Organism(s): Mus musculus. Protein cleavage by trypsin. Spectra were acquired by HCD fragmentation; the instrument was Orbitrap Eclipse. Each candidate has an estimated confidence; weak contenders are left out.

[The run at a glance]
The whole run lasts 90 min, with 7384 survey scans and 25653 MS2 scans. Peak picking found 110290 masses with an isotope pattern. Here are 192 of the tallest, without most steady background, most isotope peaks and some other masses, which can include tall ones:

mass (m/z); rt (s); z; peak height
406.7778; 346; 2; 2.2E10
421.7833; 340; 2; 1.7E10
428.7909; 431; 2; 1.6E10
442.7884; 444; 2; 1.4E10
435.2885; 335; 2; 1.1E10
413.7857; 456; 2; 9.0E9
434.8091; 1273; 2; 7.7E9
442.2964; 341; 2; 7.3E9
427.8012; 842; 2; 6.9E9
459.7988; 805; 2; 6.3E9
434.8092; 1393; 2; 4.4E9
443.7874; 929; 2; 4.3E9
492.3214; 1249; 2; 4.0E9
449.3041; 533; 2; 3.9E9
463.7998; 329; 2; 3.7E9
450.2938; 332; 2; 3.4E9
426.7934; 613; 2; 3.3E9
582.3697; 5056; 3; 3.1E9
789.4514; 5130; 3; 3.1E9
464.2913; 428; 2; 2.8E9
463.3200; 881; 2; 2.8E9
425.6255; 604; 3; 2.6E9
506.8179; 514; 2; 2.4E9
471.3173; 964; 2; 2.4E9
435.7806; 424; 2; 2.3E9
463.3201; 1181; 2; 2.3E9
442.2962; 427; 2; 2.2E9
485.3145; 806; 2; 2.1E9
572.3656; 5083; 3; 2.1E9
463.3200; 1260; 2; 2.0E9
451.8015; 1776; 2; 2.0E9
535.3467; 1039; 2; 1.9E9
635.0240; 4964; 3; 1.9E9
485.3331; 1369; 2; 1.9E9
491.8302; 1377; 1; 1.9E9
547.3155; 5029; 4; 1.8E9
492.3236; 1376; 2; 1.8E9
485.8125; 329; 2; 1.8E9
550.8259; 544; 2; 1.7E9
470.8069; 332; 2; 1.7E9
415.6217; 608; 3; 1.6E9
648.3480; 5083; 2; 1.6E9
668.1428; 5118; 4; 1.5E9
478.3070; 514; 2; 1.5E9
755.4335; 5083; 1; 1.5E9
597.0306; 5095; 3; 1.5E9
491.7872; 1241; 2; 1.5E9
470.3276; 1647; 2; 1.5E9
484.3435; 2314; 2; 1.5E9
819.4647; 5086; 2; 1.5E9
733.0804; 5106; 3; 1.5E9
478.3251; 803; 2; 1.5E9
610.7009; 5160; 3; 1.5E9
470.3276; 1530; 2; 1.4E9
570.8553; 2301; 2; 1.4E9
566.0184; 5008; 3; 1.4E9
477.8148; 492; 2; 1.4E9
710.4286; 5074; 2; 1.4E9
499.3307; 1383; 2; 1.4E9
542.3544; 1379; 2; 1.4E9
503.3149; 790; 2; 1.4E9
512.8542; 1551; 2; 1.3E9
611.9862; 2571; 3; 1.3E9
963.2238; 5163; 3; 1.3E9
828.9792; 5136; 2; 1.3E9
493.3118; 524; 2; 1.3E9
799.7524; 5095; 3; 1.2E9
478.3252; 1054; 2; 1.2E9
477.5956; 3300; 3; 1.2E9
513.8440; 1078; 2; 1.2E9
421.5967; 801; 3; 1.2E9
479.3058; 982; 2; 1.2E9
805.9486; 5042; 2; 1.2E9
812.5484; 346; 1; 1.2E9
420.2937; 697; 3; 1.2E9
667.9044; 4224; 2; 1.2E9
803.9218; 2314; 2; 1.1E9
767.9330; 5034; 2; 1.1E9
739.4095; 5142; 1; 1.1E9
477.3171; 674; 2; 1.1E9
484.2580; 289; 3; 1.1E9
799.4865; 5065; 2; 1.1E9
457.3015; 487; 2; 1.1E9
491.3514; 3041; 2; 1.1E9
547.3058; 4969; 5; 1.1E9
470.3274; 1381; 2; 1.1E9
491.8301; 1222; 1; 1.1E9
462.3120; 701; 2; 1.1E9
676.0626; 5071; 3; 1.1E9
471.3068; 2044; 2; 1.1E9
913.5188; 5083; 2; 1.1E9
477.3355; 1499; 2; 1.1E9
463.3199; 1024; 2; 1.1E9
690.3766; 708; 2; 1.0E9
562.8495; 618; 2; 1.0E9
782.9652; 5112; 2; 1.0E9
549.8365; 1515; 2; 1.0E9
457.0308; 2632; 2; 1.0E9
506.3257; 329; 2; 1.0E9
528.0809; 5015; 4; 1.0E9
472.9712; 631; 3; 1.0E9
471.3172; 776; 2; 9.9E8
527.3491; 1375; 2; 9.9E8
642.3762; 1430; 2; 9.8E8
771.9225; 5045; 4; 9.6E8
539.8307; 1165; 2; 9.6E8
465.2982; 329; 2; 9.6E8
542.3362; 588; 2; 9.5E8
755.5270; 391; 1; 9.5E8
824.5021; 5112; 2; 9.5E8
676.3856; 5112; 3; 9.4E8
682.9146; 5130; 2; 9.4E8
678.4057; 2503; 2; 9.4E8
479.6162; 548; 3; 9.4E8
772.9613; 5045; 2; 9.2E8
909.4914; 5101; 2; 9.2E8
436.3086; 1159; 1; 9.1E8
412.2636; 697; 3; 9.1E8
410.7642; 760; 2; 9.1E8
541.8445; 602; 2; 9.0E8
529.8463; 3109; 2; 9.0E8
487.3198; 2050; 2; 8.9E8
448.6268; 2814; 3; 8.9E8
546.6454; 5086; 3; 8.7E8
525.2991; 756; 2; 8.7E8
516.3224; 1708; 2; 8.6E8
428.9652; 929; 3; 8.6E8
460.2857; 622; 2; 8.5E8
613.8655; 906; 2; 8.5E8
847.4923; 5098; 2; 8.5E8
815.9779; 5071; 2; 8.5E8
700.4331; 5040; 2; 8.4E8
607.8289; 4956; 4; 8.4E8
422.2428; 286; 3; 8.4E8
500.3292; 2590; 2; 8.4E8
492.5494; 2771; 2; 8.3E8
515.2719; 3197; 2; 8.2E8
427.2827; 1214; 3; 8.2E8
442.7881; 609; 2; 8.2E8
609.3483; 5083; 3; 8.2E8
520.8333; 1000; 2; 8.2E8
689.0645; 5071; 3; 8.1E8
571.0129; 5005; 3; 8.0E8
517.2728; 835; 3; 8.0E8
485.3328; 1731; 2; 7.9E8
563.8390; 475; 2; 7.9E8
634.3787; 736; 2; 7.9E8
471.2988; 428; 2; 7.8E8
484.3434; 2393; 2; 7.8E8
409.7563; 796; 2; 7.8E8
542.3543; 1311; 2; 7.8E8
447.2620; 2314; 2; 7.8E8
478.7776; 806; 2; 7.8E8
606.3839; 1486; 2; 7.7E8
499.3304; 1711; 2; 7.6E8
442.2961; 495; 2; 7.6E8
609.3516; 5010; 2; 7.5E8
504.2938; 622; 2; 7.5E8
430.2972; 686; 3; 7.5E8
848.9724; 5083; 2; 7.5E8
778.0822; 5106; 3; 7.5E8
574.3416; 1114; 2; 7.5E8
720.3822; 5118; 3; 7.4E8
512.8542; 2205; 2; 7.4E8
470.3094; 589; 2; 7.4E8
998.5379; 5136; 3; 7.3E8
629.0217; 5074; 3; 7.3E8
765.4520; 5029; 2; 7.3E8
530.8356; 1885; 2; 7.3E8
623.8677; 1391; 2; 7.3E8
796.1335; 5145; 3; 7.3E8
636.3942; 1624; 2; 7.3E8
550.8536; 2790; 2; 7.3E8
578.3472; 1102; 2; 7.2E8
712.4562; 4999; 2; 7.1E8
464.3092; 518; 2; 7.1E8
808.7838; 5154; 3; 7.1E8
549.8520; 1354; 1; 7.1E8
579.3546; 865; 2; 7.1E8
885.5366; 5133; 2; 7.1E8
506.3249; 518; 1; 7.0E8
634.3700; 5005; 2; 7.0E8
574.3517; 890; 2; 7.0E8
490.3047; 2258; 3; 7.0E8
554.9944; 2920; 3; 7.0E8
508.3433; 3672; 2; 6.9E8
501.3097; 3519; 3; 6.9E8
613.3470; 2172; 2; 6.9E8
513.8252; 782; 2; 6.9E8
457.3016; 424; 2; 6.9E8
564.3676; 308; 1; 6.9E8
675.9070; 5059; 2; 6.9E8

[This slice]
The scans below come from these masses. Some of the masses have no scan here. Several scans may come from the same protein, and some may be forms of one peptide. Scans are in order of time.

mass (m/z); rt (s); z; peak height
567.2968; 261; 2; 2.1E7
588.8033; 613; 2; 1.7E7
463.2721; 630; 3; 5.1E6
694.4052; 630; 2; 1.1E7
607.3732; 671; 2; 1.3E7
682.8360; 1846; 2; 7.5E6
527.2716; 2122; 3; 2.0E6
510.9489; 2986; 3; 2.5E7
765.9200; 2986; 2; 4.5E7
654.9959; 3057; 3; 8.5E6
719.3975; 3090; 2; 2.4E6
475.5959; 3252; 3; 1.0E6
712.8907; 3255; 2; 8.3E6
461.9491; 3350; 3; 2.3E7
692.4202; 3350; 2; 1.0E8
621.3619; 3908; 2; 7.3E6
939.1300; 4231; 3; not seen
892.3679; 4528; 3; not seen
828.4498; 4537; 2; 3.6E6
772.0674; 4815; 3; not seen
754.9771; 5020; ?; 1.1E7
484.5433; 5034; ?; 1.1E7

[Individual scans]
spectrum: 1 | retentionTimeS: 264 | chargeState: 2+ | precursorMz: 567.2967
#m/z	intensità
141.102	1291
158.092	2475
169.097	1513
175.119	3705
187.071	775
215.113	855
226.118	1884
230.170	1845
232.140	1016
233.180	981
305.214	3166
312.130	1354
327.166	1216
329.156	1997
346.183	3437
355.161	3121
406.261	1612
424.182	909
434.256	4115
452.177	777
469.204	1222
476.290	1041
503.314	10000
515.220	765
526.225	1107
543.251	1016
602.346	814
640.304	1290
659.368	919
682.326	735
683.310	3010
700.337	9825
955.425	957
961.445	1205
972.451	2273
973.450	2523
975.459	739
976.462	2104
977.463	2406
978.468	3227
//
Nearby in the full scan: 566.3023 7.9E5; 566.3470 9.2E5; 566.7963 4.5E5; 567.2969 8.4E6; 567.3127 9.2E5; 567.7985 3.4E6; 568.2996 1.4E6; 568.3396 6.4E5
Candidate: [TMTpro]-EPAGENGR
Estimated probability: 0.99
Interpreted peaks: 503.31 is a2, 700.34 is y7, 434.26 is b1, 175.12 is y1, 346.18 is y3, 305.21 is cleaved tag, 355.16 is int PAGE, 683.31 is y7-NH3, 158.09 is y1-NH3, 329.16 is y3-NH3, 226.12 is int PAG, 406.26 is a1, 169.10 is int PA, 141.10 is int PA-CO, 469.20 is int PAGEN, 526.23 is int PAGENG, 232.14 is y2, 659.37 is b4, 215.11 is y2-NH3, 602.35 is b3, 187.07 is int GE, 515.22 is y5-NH3, 682.33 is y7-H2O

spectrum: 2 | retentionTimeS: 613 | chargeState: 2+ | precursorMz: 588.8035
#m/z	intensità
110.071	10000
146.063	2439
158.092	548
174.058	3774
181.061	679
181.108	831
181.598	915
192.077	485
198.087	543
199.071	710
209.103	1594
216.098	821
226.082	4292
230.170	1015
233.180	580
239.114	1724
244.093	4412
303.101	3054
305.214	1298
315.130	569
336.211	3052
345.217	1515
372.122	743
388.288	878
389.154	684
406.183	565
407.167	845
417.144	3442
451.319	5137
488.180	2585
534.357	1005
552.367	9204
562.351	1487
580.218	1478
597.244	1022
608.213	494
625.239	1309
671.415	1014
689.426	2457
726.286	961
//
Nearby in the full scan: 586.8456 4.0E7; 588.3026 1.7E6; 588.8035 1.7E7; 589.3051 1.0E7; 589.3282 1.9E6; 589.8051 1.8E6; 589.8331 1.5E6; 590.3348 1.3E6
Candidate: [Acetyl]-MENAHTK[TMTpro]
Estimated probability: 0.99
Interpreted peaks: 110.07 is imm. H, 552.37 is y2, 451.32 is y1, 244.09 is int EN, 226.08 is int EN-H2O, 174.06 is b1, 417.14 is b3, 303.10 is b2, 488.18 is b4, 689.43 is y3, 146.06 is a1, 239.11 is int HT, 209.10 is int AH, 625.24 is b5, 305.21 is cleaved tag, 597.24 is a5, 671.42 is y3-H2O, 534.36 is y2-H2O, 726.29 is b6, 181.11 is int AH-CO, 216.10 is int EN-CO, 315.13 is int ENA, 608.21 is b5-NH3

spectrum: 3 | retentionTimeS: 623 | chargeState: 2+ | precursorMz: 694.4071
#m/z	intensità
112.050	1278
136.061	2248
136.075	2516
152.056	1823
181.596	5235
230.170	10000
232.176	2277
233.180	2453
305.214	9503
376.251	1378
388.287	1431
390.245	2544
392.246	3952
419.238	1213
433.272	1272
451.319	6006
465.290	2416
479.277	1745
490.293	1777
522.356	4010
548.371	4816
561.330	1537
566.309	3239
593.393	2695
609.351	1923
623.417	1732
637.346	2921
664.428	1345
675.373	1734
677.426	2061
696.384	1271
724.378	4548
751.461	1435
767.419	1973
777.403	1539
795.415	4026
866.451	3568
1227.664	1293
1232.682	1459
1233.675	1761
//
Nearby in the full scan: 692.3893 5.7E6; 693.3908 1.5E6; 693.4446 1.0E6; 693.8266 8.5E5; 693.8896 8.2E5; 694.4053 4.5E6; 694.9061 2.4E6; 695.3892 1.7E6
Candidate: [TMTpro]-SSSASAAAK[TMTpro]
Estimated probability: 0.99
Interpreted peaks: 305.21 is cleaved tag, 451.32 is y1, 724.38 is b5, 795.42 is b6, 522.36 is y2, 392.25 is b1, 866.45 is b7, 566.31 is b3, 637.35 is b4, 593.39 is y3, 767.42 is a6, 609.35 is a4, 479.28 is b2, 777.40 is b6-H2O, 751.46 is y5, 664.43 is y4, 696.38 is a5

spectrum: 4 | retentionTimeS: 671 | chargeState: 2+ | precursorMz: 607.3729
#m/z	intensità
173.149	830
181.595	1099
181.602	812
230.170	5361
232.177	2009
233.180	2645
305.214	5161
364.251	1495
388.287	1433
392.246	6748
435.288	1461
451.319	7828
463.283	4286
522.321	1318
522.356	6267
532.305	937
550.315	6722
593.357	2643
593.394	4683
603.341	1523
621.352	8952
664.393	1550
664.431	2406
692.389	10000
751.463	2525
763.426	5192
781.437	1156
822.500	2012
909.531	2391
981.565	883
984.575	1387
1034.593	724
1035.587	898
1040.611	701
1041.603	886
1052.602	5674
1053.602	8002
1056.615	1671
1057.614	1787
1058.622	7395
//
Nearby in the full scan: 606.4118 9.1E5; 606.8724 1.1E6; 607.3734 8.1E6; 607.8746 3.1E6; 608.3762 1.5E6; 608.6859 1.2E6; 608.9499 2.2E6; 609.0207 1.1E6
Compared with scan 3, this peptide measures about 174.07 Da lighter. Recurring here: that scan's b1, y1, y2, y3, y4 and y5. Moved by the same mass: that scan's b4 to 463.28 (b2 here), b5 to 550.32 (b3 here), b6 to 621.35 (b4 here), b7 to 692.39 (b5 here).
Candidate: [TMTpro]-SASAAAK[TMTpro]
Estimated probability: 0.99
Interpreted peaks: 692.39 is b5, 621.35 is b4, 451.32 is y1, 392.25 is b1, 550.32 is b3, 522.36 is y2, 763.43 is b6, 305.21 is cleaved tag, 593.39 is y3, 463.28 is b2, 593.36 is a4, 751.46 is y5, 664.43 is y4, 822.50 is y6, 664.39 is a5, 603.34 is b4-H2O, 364.25 is a1, 435.29 is a2, 522.32 is a3, 532.31 is b3-H2O

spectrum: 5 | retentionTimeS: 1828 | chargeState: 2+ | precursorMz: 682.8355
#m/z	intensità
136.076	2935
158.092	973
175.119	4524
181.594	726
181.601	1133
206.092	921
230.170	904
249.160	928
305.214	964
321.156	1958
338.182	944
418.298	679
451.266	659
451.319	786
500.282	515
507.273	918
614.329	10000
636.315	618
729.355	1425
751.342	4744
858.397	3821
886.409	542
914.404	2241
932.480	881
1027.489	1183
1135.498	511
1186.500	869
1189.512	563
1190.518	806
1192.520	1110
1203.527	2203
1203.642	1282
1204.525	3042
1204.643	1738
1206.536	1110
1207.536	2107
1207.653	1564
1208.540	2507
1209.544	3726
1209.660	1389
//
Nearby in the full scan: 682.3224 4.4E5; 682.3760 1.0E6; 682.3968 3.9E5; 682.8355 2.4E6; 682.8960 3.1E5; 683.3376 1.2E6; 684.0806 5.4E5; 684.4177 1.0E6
Candidate: [TMTpro]-SDEDYLYR
Estimated probability: 0.99
Interpreted peaks: 614.33 is y4, 751.34 is b4, 175.12 is y1, 858.40 is y6, 136.08 is imm. Y, 914.40 is b5, 321.16 is y2-NH3, 729.36 is y5, 1027.49 is b6, 158.09 is y1-NH3, 305.21 is cleaved tag, 338.18 is y2, 507.27 is b2, 451.27 is y3, 636.32 is b3, 886.41 is a5

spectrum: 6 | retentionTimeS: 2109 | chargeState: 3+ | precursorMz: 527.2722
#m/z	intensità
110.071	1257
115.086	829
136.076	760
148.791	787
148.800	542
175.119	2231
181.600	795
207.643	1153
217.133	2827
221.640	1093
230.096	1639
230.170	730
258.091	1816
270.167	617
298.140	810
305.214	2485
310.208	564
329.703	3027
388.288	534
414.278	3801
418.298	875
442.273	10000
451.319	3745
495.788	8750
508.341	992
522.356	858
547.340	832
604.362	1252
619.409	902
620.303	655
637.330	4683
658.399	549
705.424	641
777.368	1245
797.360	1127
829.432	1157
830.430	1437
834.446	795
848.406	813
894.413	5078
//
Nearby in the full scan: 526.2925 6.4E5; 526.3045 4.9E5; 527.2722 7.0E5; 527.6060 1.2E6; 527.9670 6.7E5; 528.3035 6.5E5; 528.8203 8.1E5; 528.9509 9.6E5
Candidate: [TMTpro]-HPFPC[Carbamidomethyl]PTTYR
Estimated probability: 0.99
Interpreted peaks: 442.27 is b1, 894.41 is y7, 637.33 is y5, 414.28 is a1, 305.21 is cleaved tag, 175.12 is y1, 258.09 is int PC[Carbamidomethyl], 230.10 is int PC[Carbamidomethyl]-CO, 110.07 is imm. H, 797.36 is y6, 221.64 is b1++, 136.08 is imm. Y, 620.30 is y5-NH3, 270.17 is b2++, 658.40 is a3

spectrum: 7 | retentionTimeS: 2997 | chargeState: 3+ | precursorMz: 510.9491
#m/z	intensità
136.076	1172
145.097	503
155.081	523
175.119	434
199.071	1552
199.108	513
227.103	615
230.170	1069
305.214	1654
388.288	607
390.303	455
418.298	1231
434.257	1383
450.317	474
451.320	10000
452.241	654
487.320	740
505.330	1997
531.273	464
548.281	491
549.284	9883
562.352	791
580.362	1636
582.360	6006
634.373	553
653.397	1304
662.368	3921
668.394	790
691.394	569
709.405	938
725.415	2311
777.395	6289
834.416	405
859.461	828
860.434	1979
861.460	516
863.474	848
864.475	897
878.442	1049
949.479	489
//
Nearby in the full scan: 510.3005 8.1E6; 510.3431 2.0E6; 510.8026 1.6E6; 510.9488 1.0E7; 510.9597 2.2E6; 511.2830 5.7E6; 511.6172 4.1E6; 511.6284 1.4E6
Candidate: [TMTpro]-EDIDTAMK[TMTpro]
Estimated probability: 0.99
Interpreted peaks: 451.32 is y1, 549.28 is b2, 777.40 is b4, 582.36 is y2, 662.37 is b3, 860.43 is b5-H2O, 305.21 is cleaved tag, 434.26 is b1, 653.40 is y3, 878.44 is b5, 634.37 is a3, 949.48 is b6, 531.27 is b2-H2O

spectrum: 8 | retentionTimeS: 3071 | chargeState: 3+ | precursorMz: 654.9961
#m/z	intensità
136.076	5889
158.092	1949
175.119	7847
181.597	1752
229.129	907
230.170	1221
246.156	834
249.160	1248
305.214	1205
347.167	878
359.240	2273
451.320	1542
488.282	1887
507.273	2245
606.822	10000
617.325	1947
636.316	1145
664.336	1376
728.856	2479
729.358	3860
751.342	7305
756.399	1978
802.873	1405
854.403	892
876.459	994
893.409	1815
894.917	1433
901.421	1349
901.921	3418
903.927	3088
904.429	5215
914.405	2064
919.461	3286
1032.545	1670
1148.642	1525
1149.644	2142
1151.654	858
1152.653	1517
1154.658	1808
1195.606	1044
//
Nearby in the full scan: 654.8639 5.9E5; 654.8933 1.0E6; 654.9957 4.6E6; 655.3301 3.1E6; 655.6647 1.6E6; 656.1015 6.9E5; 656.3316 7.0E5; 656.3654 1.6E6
Compared with scan 5, the neutral mass is about 598.31 Da heavier. Shared peaks include scan 5's b2, b3, b4, b5 and y1.
Candidate: [TMTpro]-SDEDYLYREELAR
Estimated probability: 0.99
Interpreted peaks: 606.82 is y9++, 175.12 is y1, 751.34 is b4, 136.08 is imm. Y, 729.36 is y11++ M+1, 919.46 is y7-NH3, 728.86 is y11++, 359.24 is y3, 507.27 is b2, 914.41 is b5, 756.40 is y6-NH3, 158.09 is y1-NH3, 617.33 is y5, 488.28 is y4, 1032.55 is y8-NH3, 802.87 is b10++, 664.34 is y10++, 305.21 is cleaved tag, 636.32 is b3, 1195.61 is y9-NH3, 229.13 is y2-NH3, 246.16 is y2

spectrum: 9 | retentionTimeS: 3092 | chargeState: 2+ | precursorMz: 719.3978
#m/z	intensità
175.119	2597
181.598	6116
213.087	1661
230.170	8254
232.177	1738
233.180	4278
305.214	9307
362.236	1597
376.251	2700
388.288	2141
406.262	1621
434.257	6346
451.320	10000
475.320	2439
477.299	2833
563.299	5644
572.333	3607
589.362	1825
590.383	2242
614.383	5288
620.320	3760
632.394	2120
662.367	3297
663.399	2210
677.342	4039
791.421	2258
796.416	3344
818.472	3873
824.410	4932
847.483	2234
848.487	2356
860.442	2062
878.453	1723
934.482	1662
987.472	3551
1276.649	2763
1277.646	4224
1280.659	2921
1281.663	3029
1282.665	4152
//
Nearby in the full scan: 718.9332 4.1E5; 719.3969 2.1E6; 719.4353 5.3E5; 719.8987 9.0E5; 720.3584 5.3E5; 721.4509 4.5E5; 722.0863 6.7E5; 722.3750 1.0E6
Candidate: [TMTpro]-T[Formyl]GEGFYK[TMTpro]
Estimated probability: 0.85
Interpreted peaks: 451.32 is y1, 305.21 is cleaved tag, 434.26 is b1, 614.38 is y2, 824.41 is b5, 677.34 is b4, 818.47 is y4, 620.32 is b3, 987.47 is b6, 796.42 is a5, 406.26 is a1

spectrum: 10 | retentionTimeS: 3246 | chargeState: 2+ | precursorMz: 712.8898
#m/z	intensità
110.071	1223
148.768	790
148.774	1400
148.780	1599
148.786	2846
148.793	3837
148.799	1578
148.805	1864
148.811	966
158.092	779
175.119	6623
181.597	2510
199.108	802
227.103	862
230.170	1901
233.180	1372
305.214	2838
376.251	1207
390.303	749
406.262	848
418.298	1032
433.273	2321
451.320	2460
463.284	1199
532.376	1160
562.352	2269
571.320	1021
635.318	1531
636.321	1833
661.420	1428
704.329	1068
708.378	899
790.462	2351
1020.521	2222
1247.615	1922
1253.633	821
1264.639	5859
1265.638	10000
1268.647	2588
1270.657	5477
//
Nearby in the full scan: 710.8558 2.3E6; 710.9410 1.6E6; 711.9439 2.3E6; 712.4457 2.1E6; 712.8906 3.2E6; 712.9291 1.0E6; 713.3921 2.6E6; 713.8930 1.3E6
Candidate: [TMTpro]-TGVVEVTMER
Estimated probability: 0.99
Interpreted peaks: 175.12 is y1, 305.21 is cleaved tag, 790.46 is b5, 562.35 is b3, 635.32 is y5, 661.42 is b4, 463.28 is b2, 406.26 is b1, 158.09 is y1-NH3

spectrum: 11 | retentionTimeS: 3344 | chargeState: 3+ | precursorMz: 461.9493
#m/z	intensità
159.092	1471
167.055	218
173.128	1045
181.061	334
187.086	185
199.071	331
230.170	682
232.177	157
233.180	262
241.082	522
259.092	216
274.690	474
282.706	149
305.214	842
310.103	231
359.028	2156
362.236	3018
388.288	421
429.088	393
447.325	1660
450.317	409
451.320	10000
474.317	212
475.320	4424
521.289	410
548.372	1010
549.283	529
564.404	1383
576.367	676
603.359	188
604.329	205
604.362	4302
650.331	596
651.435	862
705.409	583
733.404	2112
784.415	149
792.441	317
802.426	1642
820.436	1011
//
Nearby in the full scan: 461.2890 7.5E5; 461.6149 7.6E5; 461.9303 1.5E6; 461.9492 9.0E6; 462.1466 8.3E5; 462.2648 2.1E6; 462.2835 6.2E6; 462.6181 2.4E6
Candidate: [TMTpro]-GIEESLK[TMTpro]
Estimated probability: 0.95
Interpreted peaks: 451.32 is y1, 475.32 is b2, 604.36 is b3, 362.24 is b1, 733.40 is b4, 447.33 is a2, 802.43 is b5-H2O, 564.40 is y2, 820.44 is b5, 651.44 is y3, 305.21 is cleaved tag, 576.37 is a3, 705.41 is a4, 241.08 is int EE-H2O, 792.44 is a5, 259.09 is int EE, 282.71 is y2++

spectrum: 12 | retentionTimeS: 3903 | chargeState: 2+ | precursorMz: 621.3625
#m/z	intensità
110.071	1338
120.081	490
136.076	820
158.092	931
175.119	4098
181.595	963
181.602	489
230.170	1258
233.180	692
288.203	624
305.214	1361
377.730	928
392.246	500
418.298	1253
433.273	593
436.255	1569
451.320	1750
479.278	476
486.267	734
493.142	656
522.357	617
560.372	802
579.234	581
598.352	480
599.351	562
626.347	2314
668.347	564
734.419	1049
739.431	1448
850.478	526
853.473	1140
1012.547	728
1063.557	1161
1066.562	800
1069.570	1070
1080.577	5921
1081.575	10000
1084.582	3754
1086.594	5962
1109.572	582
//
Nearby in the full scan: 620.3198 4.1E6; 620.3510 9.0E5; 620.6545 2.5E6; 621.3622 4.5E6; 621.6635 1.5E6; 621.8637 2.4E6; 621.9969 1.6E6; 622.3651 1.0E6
Candidate: [TMTpro]-SSFINTLR
Estimated probability: 0.99
Interpreted peaks: 175.12 is y1, 626.35 is b3, 739.43 is b4, 305.21 is cleaved tag, 853.47 is b5, 158.09 is y1-NH3, 486.27 is y4-NH3, 288.20 is y2, 599.35 is y5-NH3, 850.48 is y7, 392.25 is b1, 120.08 is imm. F, 598.35 is a3, 479.28 is b2

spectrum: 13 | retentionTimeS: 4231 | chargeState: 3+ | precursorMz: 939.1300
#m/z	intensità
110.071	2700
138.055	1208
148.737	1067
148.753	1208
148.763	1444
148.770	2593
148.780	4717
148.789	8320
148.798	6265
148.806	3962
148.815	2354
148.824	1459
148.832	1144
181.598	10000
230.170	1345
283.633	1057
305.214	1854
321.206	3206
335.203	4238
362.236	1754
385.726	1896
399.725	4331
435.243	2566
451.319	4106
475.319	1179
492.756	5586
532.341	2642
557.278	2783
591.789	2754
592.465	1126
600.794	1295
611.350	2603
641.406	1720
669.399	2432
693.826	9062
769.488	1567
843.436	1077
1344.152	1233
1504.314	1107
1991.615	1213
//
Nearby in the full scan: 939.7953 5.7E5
Candidate: [TMTpro]-GLGHEADESADVGTVETTMC[Carbamidomethyl]K[TMTpro]
Estimated probability: 0.99
Interpreted peaks: 693.83 is b11++, 492.76 is b7++, 399.73 is b5++, 335.20 is b4++, 451.32 is y1, 557.28 is b8++, 591.79 is b9-H2O++, 110.07 is imm. H, 532.34 is b3, 611.35 is y2, 435.24 is b6++, 669.40 is b4, 305.21 is cleaved tag, 362.24 is b1, 641.41 is a4, 600.79 is b9++, 475.32 is b2, 843.44 is y4

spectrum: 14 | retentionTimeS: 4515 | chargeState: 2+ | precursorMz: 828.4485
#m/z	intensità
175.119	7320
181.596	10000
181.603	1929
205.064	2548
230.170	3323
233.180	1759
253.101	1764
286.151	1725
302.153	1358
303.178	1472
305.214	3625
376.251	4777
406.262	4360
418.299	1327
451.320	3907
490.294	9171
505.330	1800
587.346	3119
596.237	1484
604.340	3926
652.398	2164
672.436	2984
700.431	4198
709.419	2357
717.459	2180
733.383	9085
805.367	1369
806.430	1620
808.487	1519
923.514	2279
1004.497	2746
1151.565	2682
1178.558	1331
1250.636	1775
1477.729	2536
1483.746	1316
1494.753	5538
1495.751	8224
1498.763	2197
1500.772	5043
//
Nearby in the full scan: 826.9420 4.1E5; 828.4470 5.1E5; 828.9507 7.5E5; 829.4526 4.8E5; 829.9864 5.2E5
Candidate: [TMTpro]-TVFGVDETSLQR
Estimated probability: 0.99
Interpreted peaks: 733.38 is y6, 175.12 is y1, 406.26 is b1, 604.34 is y5, 305.21 is cleaved tag, 1004.50 is y9, 1151.57 is y10, 709.42 is b4, 923.51 is b6, 652.40 is b3, 505.33 is b2, 1250.64 is y11, 286.15 is y2-NH3, 808.49 is b5, 303.18 is y2

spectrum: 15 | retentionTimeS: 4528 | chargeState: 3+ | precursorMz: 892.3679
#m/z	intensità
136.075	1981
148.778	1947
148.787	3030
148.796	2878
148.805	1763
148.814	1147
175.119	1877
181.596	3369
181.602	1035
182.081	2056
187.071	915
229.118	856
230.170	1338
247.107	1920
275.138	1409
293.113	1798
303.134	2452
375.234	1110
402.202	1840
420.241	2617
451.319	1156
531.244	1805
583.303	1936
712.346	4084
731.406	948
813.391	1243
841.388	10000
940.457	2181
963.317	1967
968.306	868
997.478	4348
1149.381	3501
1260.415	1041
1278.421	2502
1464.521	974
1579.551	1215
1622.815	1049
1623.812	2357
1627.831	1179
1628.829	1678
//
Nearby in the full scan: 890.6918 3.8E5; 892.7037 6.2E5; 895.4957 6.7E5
Candidate: [TMTpro]-DYEEVGVDSVEGEGEEEGEEY, carrying a sodium ion in place of a proton (+21.982 Da) at an undetermined site
Estimated probability: 0.90
Interpreted peaks: 841.39 is b4, 997.48 is b6, 712.35 is b3, 1149.38 is y10, 420.24 is b1, 1278.42 is y11, 940.46 is b5, 182.08 is y1, 136.08 is imm. Y, 963.32 is y8, 583.30 is b2, 293.11 is y2-H2O, 813.39 is a4, 1579.55 is y14, 1260.42 is y11-H2O, 1464.52 is y13, 187.07 is int EG, 229.12 is int EV

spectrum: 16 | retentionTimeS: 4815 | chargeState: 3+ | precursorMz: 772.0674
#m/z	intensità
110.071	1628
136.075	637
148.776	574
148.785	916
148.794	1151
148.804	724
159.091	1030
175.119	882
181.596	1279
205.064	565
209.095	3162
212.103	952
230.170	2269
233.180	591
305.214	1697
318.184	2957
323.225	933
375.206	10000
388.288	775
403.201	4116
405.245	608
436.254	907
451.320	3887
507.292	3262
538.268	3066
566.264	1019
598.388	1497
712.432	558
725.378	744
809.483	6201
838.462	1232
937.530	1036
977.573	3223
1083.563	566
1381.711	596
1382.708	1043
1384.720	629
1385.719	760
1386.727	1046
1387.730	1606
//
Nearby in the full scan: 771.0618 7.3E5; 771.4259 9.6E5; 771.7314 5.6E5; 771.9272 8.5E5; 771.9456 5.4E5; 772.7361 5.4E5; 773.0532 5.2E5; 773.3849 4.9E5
Candidate: [TMTpro]-QYELVVHEDMDT[Formyl]AK[TMTpro]
Estimated probability: 0.35
Interpreted peaks: 375.21 is y4-NH3++, 451.32 is y1, 305.21 is cleaved tag, 110.07 is imm. H, 838.46 is b4, 937.53 is b5, 725.38 is b3, 136.08 is imm. Y

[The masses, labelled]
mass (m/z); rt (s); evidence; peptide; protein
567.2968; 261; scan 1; [TMTpro]-EPAGENGR; Por
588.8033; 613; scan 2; [Acetyl]-MENAHTK[TMTpro]; Atp2a2
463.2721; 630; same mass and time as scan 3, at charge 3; [TMTpro]-SSSASAAAK[TMTpro]; Hadh
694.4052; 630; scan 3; [TMTpro]-SSSASAAAK[TMTpro]; Hadh
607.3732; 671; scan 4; [TMTpro]-SASAAAK[TMTpro]; Hadh (or a close relative)
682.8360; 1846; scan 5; [TMTpro]-SDEDYLYR; Por
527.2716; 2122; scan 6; [TMTpro]-HPFPC[Carbamidomethyl]PTTYR; Por
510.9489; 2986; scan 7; [TMTpro]-EDIDTAMK[TMTpro]; Hadh
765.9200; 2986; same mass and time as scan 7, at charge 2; [TMTpro]-EDIDTAMK[TMTpro]; Hadh
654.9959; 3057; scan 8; [TMTpro]-SDEDYLYREELAR; Por
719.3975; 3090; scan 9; [TMTpro]-T[Formyl]GEGFYK[TMTpro]; Hadh
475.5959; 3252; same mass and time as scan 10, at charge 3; [TMTpro]-TGVVEVTMER; Iigp1
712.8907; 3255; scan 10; [TMTpro]-TGVVEVTMER; Iigp1
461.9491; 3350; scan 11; [TMTpro]-GIEESLK[TMTpro]; Hadh
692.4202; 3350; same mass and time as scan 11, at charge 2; [TMTpro]-GIEESLK[TMTpro]; Hadh
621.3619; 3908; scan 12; [TMTpro]-SSFINTLR; Iigp1
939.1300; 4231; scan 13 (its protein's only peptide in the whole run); [TMTpro]-GLGHEADESADVGTVETTMC[Carbamidomethyl]K[TMTpro]; Ifi47 (rests on one peptide)
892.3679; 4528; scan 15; [TMTpro]-DYEEVGVDSVEGEGEEEGEEY with a sodium ion in place of a proton (+21.982 Da); the site is not settled; Tuba1a (or a close relative)
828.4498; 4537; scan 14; [TMTpro]-TVFGVDETSLQR; Iigp1
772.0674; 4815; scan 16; [TMTpro]-QYELVVHEDMDT[Formyl]AK[TMTpro] (only a guess); Por, if the peptide is right
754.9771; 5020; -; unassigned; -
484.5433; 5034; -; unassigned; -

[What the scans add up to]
- Scans 1, 5, 6 and 8: 4 peptides of NADPH--cytochrome P450 reductase (Por, P37040). These scans cover residues 359-368, 498-505 and 569-581 of its 678 residues. Scan 16 may belong here too.
- Scans 3, 4, 7, 9 and 11: 5 peptides of Hydroxyacyl-coenzyme A dehydrogenase, mitochondrial (Hadh, Q61425). These scans cover residues 15-23, 69-75, 242-249 and 306-312 of its 314 residues. 1 of the peptides could also come from a close relative.
- Scans 10, 12 and 14: 3 peptides of Interferon-inducible GTPase 1 (Iigp1, Q9QZ85). These scans cover residues 83-90, 102-111 and 318-329 of its 413 residues.